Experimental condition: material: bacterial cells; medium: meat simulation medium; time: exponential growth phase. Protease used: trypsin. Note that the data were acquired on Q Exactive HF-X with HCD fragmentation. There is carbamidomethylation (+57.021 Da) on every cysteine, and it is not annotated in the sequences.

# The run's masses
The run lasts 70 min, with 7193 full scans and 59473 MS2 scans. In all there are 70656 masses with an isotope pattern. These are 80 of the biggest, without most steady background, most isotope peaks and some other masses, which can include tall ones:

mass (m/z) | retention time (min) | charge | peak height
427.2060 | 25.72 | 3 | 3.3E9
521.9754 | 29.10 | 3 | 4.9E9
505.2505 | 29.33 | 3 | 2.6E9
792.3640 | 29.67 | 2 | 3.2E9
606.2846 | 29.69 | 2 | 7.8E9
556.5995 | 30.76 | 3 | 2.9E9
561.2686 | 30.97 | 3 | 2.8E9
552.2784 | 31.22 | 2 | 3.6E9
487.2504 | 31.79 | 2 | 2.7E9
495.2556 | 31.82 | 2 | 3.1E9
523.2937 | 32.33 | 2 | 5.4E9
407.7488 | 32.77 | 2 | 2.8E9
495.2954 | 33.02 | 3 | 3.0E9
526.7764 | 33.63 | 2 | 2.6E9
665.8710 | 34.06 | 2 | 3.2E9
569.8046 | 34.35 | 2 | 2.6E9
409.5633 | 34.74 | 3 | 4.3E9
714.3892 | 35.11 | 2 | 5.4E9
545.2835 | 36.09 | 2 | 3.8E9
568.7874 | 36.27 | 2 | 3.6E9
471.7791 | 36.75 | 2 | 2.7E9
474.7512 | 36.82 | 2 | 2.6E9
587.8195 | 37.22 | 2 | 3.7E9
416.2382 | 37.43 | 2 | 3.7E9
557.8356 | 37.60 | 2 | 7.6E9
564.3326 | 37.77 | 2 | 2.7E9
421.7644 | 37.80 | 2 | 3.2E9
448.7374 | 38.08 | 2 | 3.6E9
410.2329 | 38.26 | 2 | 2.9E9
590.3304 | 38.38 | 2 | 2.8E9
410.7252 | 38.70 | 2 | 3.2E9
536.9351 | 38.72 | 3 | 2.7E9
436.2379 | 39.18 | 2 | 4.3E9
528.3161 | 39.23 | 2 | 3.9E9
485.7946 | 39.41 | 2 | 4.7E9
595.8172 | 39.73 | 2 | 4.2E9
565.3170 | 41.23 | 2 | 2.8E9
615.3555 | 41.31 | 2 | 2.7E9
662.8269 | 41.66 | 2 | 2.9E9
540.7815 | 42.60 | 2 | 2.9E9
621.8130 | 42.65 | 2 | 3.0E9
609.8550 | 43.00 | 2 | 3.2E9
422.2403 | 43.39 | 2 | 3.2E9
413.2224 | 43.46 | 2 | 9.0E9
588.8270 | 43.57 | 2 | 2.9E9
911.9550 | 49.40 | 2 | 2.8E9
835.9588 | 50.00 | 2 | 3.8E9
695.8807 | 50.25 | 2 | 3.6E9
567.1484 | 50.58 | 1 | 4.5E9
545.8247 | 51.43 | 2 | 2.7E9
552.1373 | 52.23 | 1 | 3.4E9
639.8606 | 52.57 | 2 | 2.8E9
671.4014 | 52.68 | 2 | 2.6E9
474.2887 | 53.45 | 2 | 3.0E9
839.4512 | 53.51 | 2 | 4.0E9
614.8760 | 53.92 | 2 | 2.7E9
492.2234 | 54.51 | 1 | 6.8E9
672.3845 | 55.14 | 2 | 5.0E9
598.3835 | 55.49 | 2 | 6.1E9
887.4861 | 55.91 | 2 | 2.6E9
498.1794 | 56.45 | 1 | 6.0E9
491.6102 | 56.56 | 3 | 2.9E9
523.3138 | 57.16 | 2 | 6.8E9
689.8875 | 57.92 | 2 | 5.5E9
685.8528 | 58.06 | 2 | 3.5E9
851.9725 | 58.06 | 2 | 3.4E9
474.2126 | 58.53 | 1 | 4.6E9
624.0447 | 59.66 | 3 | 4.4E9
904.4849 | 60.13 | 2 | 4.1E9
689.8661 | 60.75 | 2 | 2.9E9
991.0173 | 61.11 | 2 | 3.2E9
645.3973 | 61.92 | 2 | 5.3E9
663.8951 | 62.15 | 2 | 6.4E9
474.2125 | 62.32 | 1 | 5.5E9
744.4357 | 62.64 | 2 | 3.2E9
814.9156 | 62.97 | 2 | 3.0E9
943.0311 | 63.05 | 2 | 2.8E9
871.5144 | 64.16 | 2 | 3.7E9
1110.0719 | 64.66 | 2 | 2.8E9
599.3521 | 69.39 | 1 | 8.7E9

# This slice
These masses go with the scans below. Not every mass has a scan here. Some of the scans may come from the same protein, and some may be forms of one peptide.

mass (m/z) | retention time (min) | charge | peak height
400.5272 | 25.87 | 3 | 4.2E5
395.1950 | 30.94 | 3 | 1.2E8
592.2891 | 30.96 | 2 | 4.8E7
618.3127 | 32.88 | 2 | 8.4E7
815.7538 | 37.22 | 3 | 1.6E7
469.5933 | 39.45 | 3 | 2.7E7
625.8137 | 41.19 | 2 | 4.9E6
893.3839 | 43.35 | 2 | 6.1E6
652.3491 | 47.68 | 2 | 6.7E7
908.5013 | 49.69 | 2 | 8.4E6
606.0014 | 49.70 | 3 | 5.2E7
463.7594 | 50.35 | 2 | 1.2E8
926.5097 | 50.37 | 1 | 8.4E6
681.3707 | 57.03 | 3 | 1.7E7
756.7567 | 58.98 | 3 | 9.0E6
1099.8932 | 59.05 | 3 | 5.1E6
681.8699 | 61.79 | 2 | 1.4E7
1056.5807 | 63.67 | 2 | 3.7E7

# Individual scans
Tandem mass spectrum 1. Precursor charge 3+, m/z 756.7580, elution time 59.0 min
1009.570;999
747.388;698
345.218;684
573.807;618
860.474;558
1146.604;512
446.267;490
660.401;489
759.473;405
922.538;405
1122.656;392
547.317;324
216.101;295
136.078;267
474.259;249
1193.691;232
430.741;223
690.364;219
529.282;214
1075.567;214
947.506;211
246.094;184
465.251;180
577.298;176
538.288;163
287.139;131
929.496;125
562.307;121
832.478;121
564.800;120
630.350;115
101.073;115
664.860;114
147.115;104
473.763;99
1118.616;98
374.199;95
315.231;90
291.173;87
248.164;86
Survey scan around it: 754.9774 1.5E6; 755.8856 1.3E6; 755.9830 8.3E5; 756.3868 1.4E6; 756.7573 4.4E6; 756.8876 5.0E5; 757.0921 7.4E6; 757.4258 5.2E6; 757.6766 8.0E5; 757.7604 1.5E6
Leading candidate: RYLEGAGLSQAISYVLTTPTK (99%)
Source protein: Phenylalanine--tRNA ligase beta subunit (pheT, A0A7Z8CXK6)
Peak labels:
m/z 101.073: Q immonium
m/z 136.078: Y immonium
m/z 147.115: y1+
m/z 216.101: internal SQ
m/z 248.164: y2+
m/z 287.139: internal SQA
m/z 345.218: y3+
m/z 374.199: b7++
m/z 430.741: b8++
m/z 446.267: y4+
m/z 465.251: b9-H2O++
m/z 474.259: b9++
m/z 529.282: b10-H2O++
m/z 538.288: b10++
m/z 547.317: y5+
m/z 562.307: b4+
m/z 564.800: b11-H2O++
m/z 573.807: b11++
m/z 630.350: b12++
m/z 660.401: y6+
m/z 664.860: b13-H2O++
m/z 690.364: b6+
m/z 747.388: b7+
m/z 759.473: y7+
m/z 832.478: a8+
m/z 860.474: b8+
m/z 922.538: y8+
m/z 929.496: b9-H2O+
m/z 947.506: b9+
m/z 1009.570: y9+
m/z 1075.567: b10+
m/z 1118.616: a11+
m/z 1122.656: y10+
m/z 1146.604: b11+
m/z 1193.691: y11+

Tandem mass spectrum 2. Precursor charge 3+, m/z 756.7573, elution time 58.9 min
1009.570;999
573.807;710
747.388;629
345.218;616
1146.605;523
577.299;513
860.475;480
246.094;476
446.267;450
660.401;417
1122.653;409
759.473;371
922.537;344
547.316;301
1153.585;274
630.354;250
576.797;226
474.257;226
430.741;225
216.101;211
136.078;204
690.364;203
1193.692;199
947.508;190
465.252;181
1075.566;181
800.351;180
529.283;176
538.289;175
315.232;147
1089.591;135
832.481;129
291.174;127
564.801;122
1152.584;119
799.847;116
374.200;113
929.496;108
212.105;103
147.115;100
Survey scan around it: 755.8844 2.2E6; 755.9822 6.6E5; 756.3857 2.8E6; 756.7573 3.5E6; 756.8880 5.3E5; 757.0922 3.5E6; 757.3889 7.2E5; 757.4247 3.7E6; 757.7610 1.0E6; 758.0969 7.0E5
Same precursor as scan 1 and at about the same time. Shared peaks include scan 1's y4+, y5+, y6+, y7+, y8+, y9+, y10+ and y11+.
Leading candidate: RYLEGAGLSQAISYVLTTPTK (99%)
Source protein: Phenylalanine--tRNA ligase beta subunit (pheT, A0A7Z8CXK6)
Peak labels:
m/z 136.078: Y immonium
m/z 147.115: y1+
m/z 216.101: internal SQ
m/z 345.218: y3+
m/z 374.200: b7++
m/z 430.741: b8++
m/z 446.267: y4+
m/z 465.252: b9-H2O++
m/z 474.257: b9++
m/z 529.283: b10-H2O++
m/z 538.289: b10++
m/z 547.316: y5+
m/z 564.801: b11-H2O++
m/z 573.807: b11++
m/z 630.354: b12++
m/z 660.401: y6+
m/z 690.364: b6+
m/z 747.388: b7+
m/z 759.473: y7+
m/z 832.481: a8+
m/z 860.475: b8+
m/z 922.537: y8+
m/z 929.496: b9-H2O+
m/z 947.508: b9+
m/z 1009.570: y9+
m/z 1075.566: b10+
m/z 1122.653: y10+
m/z 1146.605: b11+
m/z 1193.692: y11+

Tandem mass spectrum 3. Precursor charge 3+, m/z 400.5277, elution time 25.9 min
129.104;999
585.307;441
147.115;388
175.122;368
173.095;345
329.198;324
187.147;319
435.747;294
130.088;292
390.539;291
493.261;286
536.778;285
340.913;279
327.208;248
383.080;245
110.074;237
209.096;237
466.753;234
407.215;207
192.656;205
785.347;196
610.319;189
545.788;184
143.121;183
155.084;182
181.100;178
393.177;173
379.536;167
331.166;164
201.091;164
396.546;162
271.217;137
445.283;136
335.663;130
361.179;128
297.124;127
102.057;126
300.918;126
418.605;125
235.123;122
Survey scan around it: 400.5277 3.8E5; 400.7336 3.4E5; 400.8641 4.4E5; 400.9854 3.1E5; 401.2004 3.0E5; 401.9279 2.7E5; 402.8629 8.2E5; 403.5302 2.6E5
Leading candidate: AETLDGM(+15.99)HPGR (99%)
Source protein: Phenylalanine--tRNA ligase beta subunit (pheT, A0A7Z8CXK6)
Peak labels:
m/z 102.057: E immonium
m/z 110.074: H immonium
m/z 173.095: a2+
m/z 175.122: y1+
m/z 201.091: b2+
m/z 329.198: y3+
m/z 335.663: y6++
m/z 361.179: y7-CH4SO++
m/z 393.177: y7++
m/z 785.347: y7+

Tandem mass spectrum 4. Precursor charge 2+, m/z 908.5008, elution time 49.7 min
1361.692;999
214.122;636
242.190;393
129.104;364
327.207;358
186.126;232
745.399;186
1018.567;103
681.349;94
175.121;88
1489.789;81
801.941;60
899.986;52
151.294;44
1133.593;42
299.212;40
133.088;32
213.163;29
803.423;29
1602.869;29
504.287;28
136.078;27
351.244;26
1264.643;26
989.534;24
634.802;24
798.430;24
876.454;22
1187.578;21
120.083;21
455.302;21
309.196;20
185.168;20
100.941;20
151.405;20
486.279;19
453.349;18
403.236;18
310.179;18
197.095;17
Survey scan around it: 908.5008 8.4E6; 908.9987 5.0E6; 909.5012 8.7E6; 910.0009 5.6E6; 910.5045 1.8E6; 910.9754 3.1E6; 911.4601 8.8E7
Leading candidate: NVLKPMDSSLNITLDR (99%)
Source protein: Phenylalanine--tRNA ligase beta subunit (pheT, A0A7Z8CXK6)
Peak labels:
m/z 175.121: y1+
m/z 185.168: internal VL-CO
m/z 186.126: a2+
m/z 197.095: b2-NH3+
m/z 213.163: internal VL
m/z 214.122: b2+
m/z 242.190: internal LK
m/z 299.212: a3+
m/z 309.196: b3-H2O+
m/z 310.179: b3-NH3+
m/z 327.207: b3+
m/z 403.236: y3+
m/z 455.302: b4+
m/z 486.279: y4-H2O+
m/z 504.287: y4+
m/z 681.349: y12++
m/z 745.399: y13++
m/z 798.430: b7+
m/z 801.941: y14++
m/z 899.986: prec-NH3++
m/z 1018.567: y9+
m/z 1133.593: y10+
m/z 1264.643: y11+
m/z 1361.692: y12+
m/z 1489.789: y13+
m/z 1602.869: y14+

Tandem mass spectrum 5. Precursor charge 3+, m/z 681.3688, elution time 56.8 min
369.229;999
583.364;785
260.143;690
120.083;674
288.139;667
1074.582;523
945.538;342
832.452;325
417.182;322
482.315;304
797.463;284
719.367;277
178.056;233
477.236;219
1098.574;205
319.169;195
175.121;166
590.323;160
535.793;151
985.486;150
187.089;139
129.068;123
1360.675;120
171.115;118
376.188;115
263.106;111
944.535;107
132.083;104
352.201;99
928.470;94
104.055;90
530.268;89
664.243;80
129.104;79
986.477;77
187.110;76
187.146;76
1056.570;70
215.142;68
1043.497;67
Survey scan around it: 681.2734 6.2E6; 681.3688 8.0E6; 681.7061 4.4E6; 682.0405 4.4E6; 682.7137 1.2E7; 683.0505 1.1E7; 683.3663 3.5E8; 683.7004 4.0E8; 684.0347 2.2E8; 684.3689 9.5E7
Leading candidate: LGFGVTHSEGLFDVTIPPR (99%)
Source protein: Phenylalanine--tRNA ligase beta subunit (pheT, A0A7Z8CXK6)
Peak labels:
m/z 120.083: F immonium
m/z 171.115: b2+
m/z 175.121: y1+
m/z 187.146: internal TI-CO
m/z 215.142: internal TI
m/z 263.106: internal FD
m/z 352.201: y3-NH3+
m/z 369.229: y3+
m/z 482.315: y4+
m/z 583.364: y5+
m/z 797.463: y7+
m/z 928.470: b9+
m/z 944.535: y8+
m/z 985.486: b10+
m/z 1098.574: b11+
m/z 1360.675: b13+
Likely interfering peptide: TWELLEITNDK (2+, m/z 681.36): b2+ 288.139, y3+ 376.188, b3+ 417.182, y4+ 477.236, b4+ 530.268, y5+ 590.323, y6+ 719.367, y7+ 832.452, y8+ 945.538, y9+ 1074.582

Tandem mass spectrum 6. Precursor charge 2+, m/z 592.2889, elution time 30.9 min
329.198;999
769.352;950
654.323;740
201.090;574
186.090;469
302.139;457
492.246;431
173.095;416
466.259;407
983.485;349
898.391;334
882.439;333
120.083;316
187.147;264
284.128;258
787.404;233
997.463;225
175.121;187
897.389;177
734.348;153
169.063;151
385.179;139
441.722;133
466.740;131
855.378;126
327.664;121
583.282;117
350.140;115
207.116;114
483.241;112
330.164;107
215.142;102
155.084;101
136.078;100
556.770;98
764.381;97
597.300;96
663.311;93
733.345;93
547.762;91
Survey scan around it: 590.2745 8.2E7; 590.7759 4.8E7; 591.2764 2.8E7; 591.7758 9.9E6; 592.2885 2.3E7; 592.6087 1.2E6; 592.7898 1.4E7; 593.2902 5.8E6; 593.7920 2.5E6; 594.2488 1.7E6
Relative to scan 3, the neutral mass is about 16.00 Da lighter. The peaks in common include scan 3's b2+, y1+ and y3+. Shifted by that mass, divided by the ion's charge: scan 3's y6++ to 327.664, y7+ to 769.352, y7++ to 385.179.
Leading candidate: AETLDGMHPGR (99%)
Source protein: Phenylalanine--tRNA ligase beta subunit (pheT, A0A7Z8CXK6)
Peak labels:
m/z 155.084: internal PG
m/z 173.095: a2+
m/z 175.121: y1+
m/z 187.147: internal TL-CO
m/z 201.090: b2+
m/z 215.142: internal TL
m/z 284.128: b3-H2O+
m/z 302.139: b3+
m/z 327.664: y6++
m/z 329.198: y3+
m/z 385.179: y7++
m/z 441.722: y8++
m/z 466.259: y4+
m/z 483.241: y9-H2O++
m/z 492.246: y9++
m/z 547.762: y10-H2O++
m/z 556.770: y10++
m/z 583.282: prec-H2O++
m/z 597.300: y5+
m/z 654.323: y6+
m/z 769.352: y7+
m/z 855.378: b8+
m/z 882.439: y8+
m/z 983.485: y9+

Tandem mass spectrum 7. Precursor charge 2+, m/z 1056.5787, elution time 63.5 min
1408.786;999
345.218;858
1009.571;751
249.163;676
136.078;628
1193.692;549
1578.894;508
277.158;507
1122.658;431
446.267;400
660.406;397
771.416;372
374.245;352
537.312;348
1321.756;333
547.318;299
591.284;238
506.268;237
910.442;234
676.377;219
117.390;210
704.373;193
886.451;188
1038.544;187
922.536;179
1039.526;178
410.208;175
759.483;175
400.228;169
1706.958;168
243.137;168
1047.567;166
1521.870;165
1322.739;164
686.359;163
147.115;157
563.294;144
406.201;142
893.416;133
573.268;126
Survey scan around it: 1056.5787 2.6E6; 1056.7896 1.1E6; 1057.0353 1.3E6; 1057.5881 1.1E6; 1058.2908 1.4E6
Relative to scan 2, this peptide measures about 156.11 Da lighter. Shared peaks include scan 2's y3+, y4+, y5+, y6+, y8+, y9+, y10+ and y11+. Moved by the same mass: that scan's b7+ to 591.284 (b6+ here), b8+ to 704.373 (b7+ here).
Leading candidate: YLEGAGLSQAISYVLTTPTK (99%)
Source protein: Phenylalanine--tRNA ligase beta subunit (pheT, A0A7Z8CXK6)
Peak labels:
m/z 136.078: Y immonium
m/z 147.115: y1+
m/z 243.137: internal LE
m/z 249.163: a2+
m/z 277.158: b2+
m/z 345.218: y3+
m/z 406.201: b3+
m/z 446.267: y4+
m/z 547.318: y5+
m/z 563.294: a6+
m/z 591.284: b6+
m/z 660.406: y6+
m/z 676.377: a7+
m/z 686.359: b7-H2O+
m/z 704.373: b7+
m/z 922.536: y8+
m/z 1009.571: y9+
m/z 1047.567: prec-H2O++
m/z 1122.658: y10+
m/z 1193.692: y11+
m/z 1321.756: y12+
m/z 1408.786: y13+
m/z 1521.870: y14+
m/z 1578.894: y15+
m/z 1706.958: y17+

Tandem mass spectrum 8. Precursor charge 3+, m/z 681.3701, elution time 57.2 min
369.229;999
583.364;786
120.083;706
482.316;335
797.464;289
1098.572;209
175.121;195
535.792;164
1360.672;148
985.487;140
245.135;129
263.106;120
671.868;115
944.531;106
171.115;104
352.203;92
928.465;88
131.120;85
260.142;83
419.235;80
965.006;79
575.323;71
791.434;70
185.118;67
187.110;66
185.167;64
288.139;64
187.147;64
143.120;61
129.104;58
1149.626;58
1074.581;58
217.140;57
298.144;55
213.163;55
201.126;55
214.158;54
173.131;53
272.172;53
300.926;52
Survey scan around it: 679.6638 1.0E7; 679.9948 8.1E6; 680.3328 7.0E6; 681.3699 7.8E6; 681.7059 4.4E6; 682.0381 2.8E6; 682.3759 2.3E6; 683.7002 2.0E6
Same precursor as scan 5 and at about the same time. Shared peaks include that scan's b11+, b13+, y1+, y3+, y4+, y5+, y7+ and y8+.
Leading candidate: LGFGVTHSEGLFDVTIPPR (99%)
Source protein: Phenylalanine--tRNA ligase beta subunit (pheT, A0A7Z8CXK6)
Peak labels:
m/z 120.083: F immonium
m/z 143.120: a2+
m/z 171.115: b2+
m/z 173.131: internal VT-CO
m/z 175.121: y1+
m/z 185.118: y3++
m/z 201.126: internal VT
m/z 263.106: internal FD
m/z 352.203: y3-NH3+
m/z 369.229: y3+
m/z 482.316: y4+
m/z 575.323: b6+
m/z 583.364: y5+
m/z 797.464: y7+
m/z 928.465: b9+
m/z 944.531: y8+
m/z 965.006: y18++
m/z 985.487: b10+
m/z 1098.572: b11+
m/z 1360.672: b13+

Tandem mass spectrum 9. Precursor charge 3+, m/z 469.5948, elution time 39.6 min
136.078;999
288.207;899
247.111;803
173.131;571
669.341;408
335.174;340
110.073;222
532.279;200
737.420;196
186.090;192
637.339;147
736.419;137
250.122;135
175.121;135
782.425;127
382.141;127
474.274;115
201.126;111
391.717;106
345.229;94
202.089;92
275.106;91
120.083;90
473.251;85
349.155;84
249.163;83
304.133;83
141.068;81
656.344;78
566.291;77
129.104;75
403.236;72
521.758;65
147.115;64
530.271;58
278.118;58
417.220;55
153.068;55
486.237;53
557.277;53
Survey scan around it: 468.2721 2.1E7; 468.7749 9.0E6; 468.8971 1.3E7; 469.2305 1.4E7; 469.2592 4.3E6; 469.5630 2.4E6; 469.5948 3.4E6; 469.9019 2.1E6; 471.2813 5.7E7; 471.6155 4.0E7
Leading candidate: KNQDVALYEIGR as its M+1 isotope (90%)
Source protein: Phenylalanine--tRNA ligase beta subunit (pheT, A0A7Z8CXK6)
Peak labels:
m/z 136.078: Y immonium
m/z 175.121: y1+
m/z 345.229: y3+
m/z 474.274: y4+
m/z 486.237: b4+
m/z 637.339: y5+
m/z 656.344: b6+

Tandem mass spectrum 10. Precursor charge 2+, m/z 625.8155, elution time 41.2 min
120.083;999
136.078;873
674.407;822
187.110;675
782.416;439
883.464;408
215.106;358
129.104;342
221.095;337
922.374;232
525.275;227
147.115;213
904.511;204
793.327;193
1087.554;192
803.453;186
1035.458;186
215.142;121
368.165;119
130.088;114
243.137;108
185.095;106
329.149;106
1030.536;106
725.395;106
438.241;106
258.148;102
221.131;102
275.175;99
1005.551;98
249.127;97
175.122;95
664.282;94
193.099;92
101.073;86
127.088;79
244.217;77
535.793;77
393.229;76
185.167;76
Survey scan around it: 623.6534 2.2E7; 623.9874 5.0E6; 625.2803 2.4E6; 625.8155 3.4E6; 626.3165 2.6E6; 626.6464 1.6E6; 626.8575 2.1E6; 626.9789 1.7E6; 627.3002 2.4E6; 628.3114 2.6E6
Leading candidate: YGFTGSISYQK (99%)
Source protein: Phenylalanine--tRNA ligase beta subunit (pheT, A0A7Z8CXK6)
Peak labels:
m/z 101.073: Q immonium
m/z 120.083: F immonium
m/z 129.104: y1-H2O+
m/z 130.088: y1-NH3+
m/z 136.078: Y immonium
m/z 147.115: y1+
m/z 193.099: a2+
m/z 221.095: b2+
m/z 221.131: internal FT-CO
m/z 249.127: internal FT
m/z 258.148: y2-NH3+
m/z 275.175: y2+
m/z 368.165: b3+
m/z 438.241: y3+
m/z 525.275: y4+
m/z 725.395: y6+
m/z 782.416: y7+
m/z 883.464: y8+
m/z 1030.536: y9+
m/z 1087.554: y10+

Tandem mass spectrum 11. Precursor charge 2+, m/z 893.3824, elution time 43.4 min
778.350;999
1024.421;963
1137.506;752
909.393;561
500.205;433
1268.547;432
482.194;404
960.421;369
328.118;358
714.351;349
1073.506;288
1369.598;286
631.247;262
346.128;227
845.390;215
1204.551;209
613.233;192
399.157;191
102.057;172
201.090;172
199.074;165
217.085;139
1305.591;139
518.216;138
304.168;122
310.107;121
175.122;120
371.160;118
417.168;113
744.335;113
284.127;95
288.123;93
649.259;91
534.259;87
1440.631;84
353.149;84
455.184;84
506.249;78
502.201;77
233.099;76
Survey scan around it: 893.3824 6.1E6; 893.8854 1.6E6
Leading candidate: ESEATMLDMPM(+15.99)TEER (99%)
Source protein: Phenylalanine--tRNA ligase beta subunit (pheT, A0A7Z8CXK6)
Peak labels:
m/z 102.057: a1+
m/z 175.122: y1+
m/z 199.074: b2-H2O+
m/z 201.090: internal EA
m/z 217.085: b2+
m/z 233.099: internal TM
m/z 288.123: internal SEA
m/z 304.168: y2+
m/z 328.118: b3-H2O+
m/z 346.128: b3+
m/z 399.157: b4-H2O+
m/z 417.168: b4+
m/z 500.205: b5-H2O+
m/z 518.216: b5+
m/z 534.259: y4+
m/z 631.247: b6-H2O+
m/z 649.259: b6+
m/z 714.351: y6-CH4SO+
m/z 744.335: b7-H2O+
m/z 778.350: y6+
m/z 845.390: y7-CH4SO+
m/z 909.393: y7+
m/z 960.421: y8-CH4SO+
m/z 1024.421: y8+
m/z 1073.506: y9-CH4SO+
m/z 1137.506: y9+
m/z 1204.551: y10-CH4SO+
m/z 1268.547: y10+
m/z 1305.591: y11-CH4SO+
m/z 1369.598: y11+
m/z 1440.631: y12+

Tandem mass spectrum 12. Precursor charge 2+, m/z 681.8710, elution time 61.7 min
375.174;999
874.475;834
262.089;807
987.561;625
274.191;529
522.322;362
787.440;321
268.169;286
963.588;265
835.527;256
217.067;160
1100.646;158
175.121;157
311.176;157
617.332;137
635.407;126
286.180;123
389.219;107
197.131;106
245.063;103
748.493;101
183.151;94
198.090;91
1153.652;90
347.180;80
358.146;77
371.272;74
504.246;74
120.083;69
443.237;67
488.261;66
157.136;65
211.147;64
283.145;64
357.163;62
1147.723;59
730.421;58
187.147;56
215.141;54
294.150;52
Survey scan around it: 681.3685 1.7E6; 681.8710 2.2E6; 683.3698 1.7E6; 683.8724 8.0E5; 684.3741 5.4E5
Leading candidate: M(+15.99)NLLSGLLDDVR as its M+1 isotope (99%)
Source protein: Phenylalanine--tRNA ligase beta subunit (pheT, A0A7Z8CXK6)
Peak labels:
m/z 175.121: y1+
m/z 198.090: b2-CH4SO+
m/z 245.063: b2-NH3+
m/z 262.089: b2+
m/z 274.191: y2+
m/z 311.176: b3-CH4SO+
m/z 347.180: a3+
m/z 357.163: b3-H2O+
m/z 358.146: b3-NH3+
m/z 375.174: b3+
m/z 389.219: y3+
m/z 488.261: b4+
m/z 504.246: y4+
m/z 617.332: y5+
m/z 730.421: y6+
m/z 787.440: y7+
m/z 874.475: y8+
m/z 987.561: y9+
m/z 1100.646: y10+

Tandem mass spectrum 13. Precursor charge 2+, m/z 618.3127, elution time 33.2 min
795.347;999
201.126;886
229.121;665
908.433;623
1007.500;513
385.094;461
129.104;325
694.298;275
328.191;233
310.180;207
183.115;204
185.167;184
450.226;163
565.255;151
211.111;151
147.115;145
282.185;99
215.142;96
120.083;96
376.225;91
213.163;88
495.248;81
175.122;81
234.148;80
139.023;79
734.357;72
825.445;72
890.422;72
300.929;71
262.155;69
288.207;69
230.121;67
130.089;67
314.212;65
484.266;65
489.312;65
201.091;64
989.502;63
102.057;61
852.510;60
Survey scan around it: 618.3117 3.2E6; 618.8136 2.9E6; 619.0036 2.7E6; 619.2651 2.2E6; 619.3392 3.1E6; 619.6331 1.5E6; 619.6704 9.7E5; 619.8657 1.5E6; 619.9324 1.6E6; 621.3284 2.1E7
Leading candidate: EVVLTEDSSEK (99%)
Source protein: Phenylalanine--tRNA ligase beta subunit (pheT, A0A7Z8CXK6)
Peak labels:
m/z 102.057: a1+
m/z 129.104: y1-H2O+
m/z 130.089: y1-NH3+
m/z 147.115: y1+
m/z 185.167: internal VL-CO
m/z 201.126: a2+
m/z 211.111: b2-H2O+
m/z 213.163: internal VL
m/z 215.142: internal LT
m/z 229.121: b2+
m/z 310.180: b3-H2O+
m/z 314.212: internal VLT
m/z 328.191: b3+
m/z 450.226: y4+
m/z 495.248: y9-H2O++
m/z 565.255: y5+
m/z 694.298: y6+
m/z 795.347: y7+
m/z 890.422: y8-H2O+
m/z 908.433: y8+
m/z 1007.500: y9+

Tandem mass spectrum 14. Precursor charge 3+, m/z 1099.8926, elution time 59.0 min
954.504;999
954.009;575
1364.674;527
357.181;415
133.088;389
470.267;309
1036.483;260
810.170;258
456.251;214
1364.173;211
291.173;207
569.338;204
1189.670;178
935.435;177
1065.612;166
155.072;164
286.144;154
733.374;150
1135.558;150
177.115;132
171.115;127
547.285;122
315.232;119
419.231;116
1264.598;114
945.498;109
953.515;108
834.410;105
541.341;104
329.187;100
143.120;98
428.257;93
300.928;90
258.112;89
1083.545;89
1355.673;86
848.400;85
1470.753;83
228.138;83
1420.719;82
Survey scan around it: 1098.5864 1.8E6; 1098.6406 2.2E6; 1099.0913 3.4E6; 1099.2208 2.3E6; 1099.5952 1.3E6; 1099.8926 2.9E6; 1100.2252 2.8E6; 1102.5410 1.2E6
Leading candidate: VAGEVLPLEEEHVAGVMTGLEVTSDWQQSGK as its M+2 isotope (90%)
Source protein: Phenylalanine--tRNA ligase beta subunit (pheT, A0A7Z8CXK6)
Peak labels:
m/z 143.120: a2+
m/z 171.115: b2+
m/z 228.138: b3+
m/z 258.112: internal AGE
m/z 286.144: internal GEV
m/z 291.173: y3+
m/z 329.187: a4+
m/z 357.181: b4+
m/z 419.231: y4+
m/z 428.257: a5+
m/z 456.251: b5+
m/z 541.341: a6+
m/z 547.285: y5+
m/z 569.338: b6+
m/z 733.374: y6+
m/z 848.400: y7+
m/z 935.435: y8+
m/z 1036.483: y9+
m/z 1135.558: y10+
m/z 1264.598: y11+
m/z 1364.173: y25++
m/z 1364.674: y25++ isotope
m/z 1420.719: y26++

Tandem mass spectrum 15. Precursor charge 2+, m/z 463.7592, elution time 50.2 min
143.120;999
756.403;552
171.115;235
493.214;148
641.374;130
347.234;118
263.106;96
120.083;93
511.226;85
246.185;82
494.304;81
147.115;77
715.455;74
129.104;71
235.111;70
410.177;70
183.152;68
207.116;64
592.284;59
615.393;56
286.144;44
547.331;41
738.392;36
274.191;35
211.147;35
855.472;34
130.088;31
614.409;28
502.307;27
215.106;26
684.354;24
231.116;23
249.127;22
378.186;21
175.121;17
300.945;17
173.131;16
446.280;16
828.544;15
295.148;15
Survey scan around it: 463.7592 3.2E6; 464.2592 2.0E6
Leading candidate: AVDFFTVK (99%)
Source protein: Phenylalanine--tRNA ligase beta subunit (pheT, A0A7Z8CXK6)
Peak labels:
m/z 120.083: F immonium
m/z 129.104: y1-H2O+
m/z 130.088: y1-NH3+
m/z 143.120: a2+
m/z 147.115: y1+
m/z 171.115: b2+
m/z 215.106: internal VD
m/z 231.116: internal FT-H2O
m/z 235.111: internal DF-CO
m/z 246.185: y2+
m/z 249.127: internal FT
m/z 263.106: internal DF
m/z 286.144: b3+
m/z 295.148: internal FF
m/z 347.234: y3+
m/z 410.177: internal DFF
m/z 494.304: y4+
m/z 511.226: internal DFFT
m/z 641.374: y5+
m/z 738.392: y6-H2O+
m/z 756.403: y6+
m/z 855.472: y7+

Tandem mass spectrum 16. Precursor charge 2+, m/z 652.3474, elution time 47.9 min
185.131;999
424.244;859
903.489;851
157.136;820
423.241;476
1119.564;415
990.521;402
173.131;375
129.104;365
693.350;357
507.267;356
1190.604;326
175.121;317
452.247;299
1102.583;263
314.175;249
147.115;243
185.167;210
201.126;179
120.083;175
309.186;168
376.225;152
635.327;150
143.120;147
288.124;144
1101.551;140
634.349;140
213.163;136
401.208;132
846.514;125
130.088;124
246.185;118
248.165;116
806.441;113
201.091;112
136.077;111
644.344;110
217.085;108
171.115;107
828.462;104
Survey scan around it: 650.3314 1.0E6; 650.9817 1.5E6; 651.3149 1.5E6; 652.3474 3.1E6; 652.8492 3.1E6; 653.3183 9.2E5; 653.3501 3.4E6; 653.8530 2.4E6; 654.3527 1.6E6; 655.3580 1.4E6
Leading candidate: IAESPLWMQTK (99%)
Source protein: Phenylalanine--tRNA ligase beta subunit (pheT, A0A7Z8CXK6)
Peak labels:
m/z 129.104: y1-H2O+
m/z 130.088: y1-NH3+
m/z 147.115: y1+
m/z 157.136: a2+
m/z 185.131: b2+
m/z 201.091: internal AE
m/z 217.085: internal ES
m/z 248.165: y2+
m/z 288.124: internal AES
m/z 314.175: b3+
m/z 376.225: y3+
m/z 401.208: b4+
m/z 452.247: y7++
m/z 507.267: y4+
m/z 693.350: y5+
m/z 806.441: y6+
m/z 903.489: y7+
m/z 990.521: y8+
m/z 1101.551: y9-H2O+
m/z 1119.564: y9+
m/z 1190.604: y10+

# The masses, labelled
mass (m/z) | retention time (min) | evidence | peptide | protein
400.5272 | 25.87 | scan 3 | AETLDGM(+15.99)HPGR | pheT
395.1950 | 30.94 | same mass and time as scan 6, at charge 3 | AETLDGMHPGR | pheT
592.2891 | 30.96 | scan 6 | AETLDGMHPGR | pheT
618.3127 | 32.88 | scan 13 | EVVLTEDSSEK | pheT
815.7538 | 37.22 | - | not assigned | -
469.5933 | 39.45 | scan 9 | KNQDVALYEIGR as its M+1 isotope | pheT
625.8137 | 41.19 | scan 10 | YGFTGSISYQK | pheT
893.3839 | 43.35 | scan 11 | ESEATMLDMPM(+15.99)TEER | pheT
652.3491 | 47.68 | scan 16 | IAESPLWMQTK | pheT
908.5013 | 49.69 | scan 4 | NVLKPMDSSLNITLDR | pheT
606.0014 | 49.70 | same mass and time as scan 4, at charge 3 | NVLKPMDSSLNITLDR | pheT
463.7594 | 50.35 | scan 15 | AVDFFTVK | pheT
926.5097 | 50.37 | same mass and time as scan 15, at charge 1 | AVDFFTVK | pheT
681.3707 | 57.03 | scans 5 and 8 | LGFGVTHSEGLFDVTIPPR | pheT
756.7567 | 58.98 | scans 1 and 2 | RYLEGAGLSQAISYVLTTPTK | pheT
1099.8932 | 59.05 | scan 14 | VAGEVLPLEEEHVAGVMTGLEVTSDWQQSGK as its M+2 isotope | pheT
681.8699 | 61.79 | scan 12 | M(+15.99)NLLSGLLDDVR as its M+1 isotope | pheT
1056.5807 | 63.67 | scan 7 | YLEGAGLSQAISYVLTTPTK | pheT

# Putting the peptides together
- Scans 1, 2, 3, 4, 5, 6, 7, 8, 9, 10, 11, 12, 13, 14, 15 and 16: 13 peptides of Phenylalanine--tRNA ligase beta subunit (pheT, A0A7Z8CXK6). These scans cover residues 201-211, 239-249, 409-424, 445-463, 512-532, 540-554, 559-570, 576-587, 592-630 and 640-661 of its 808 residues.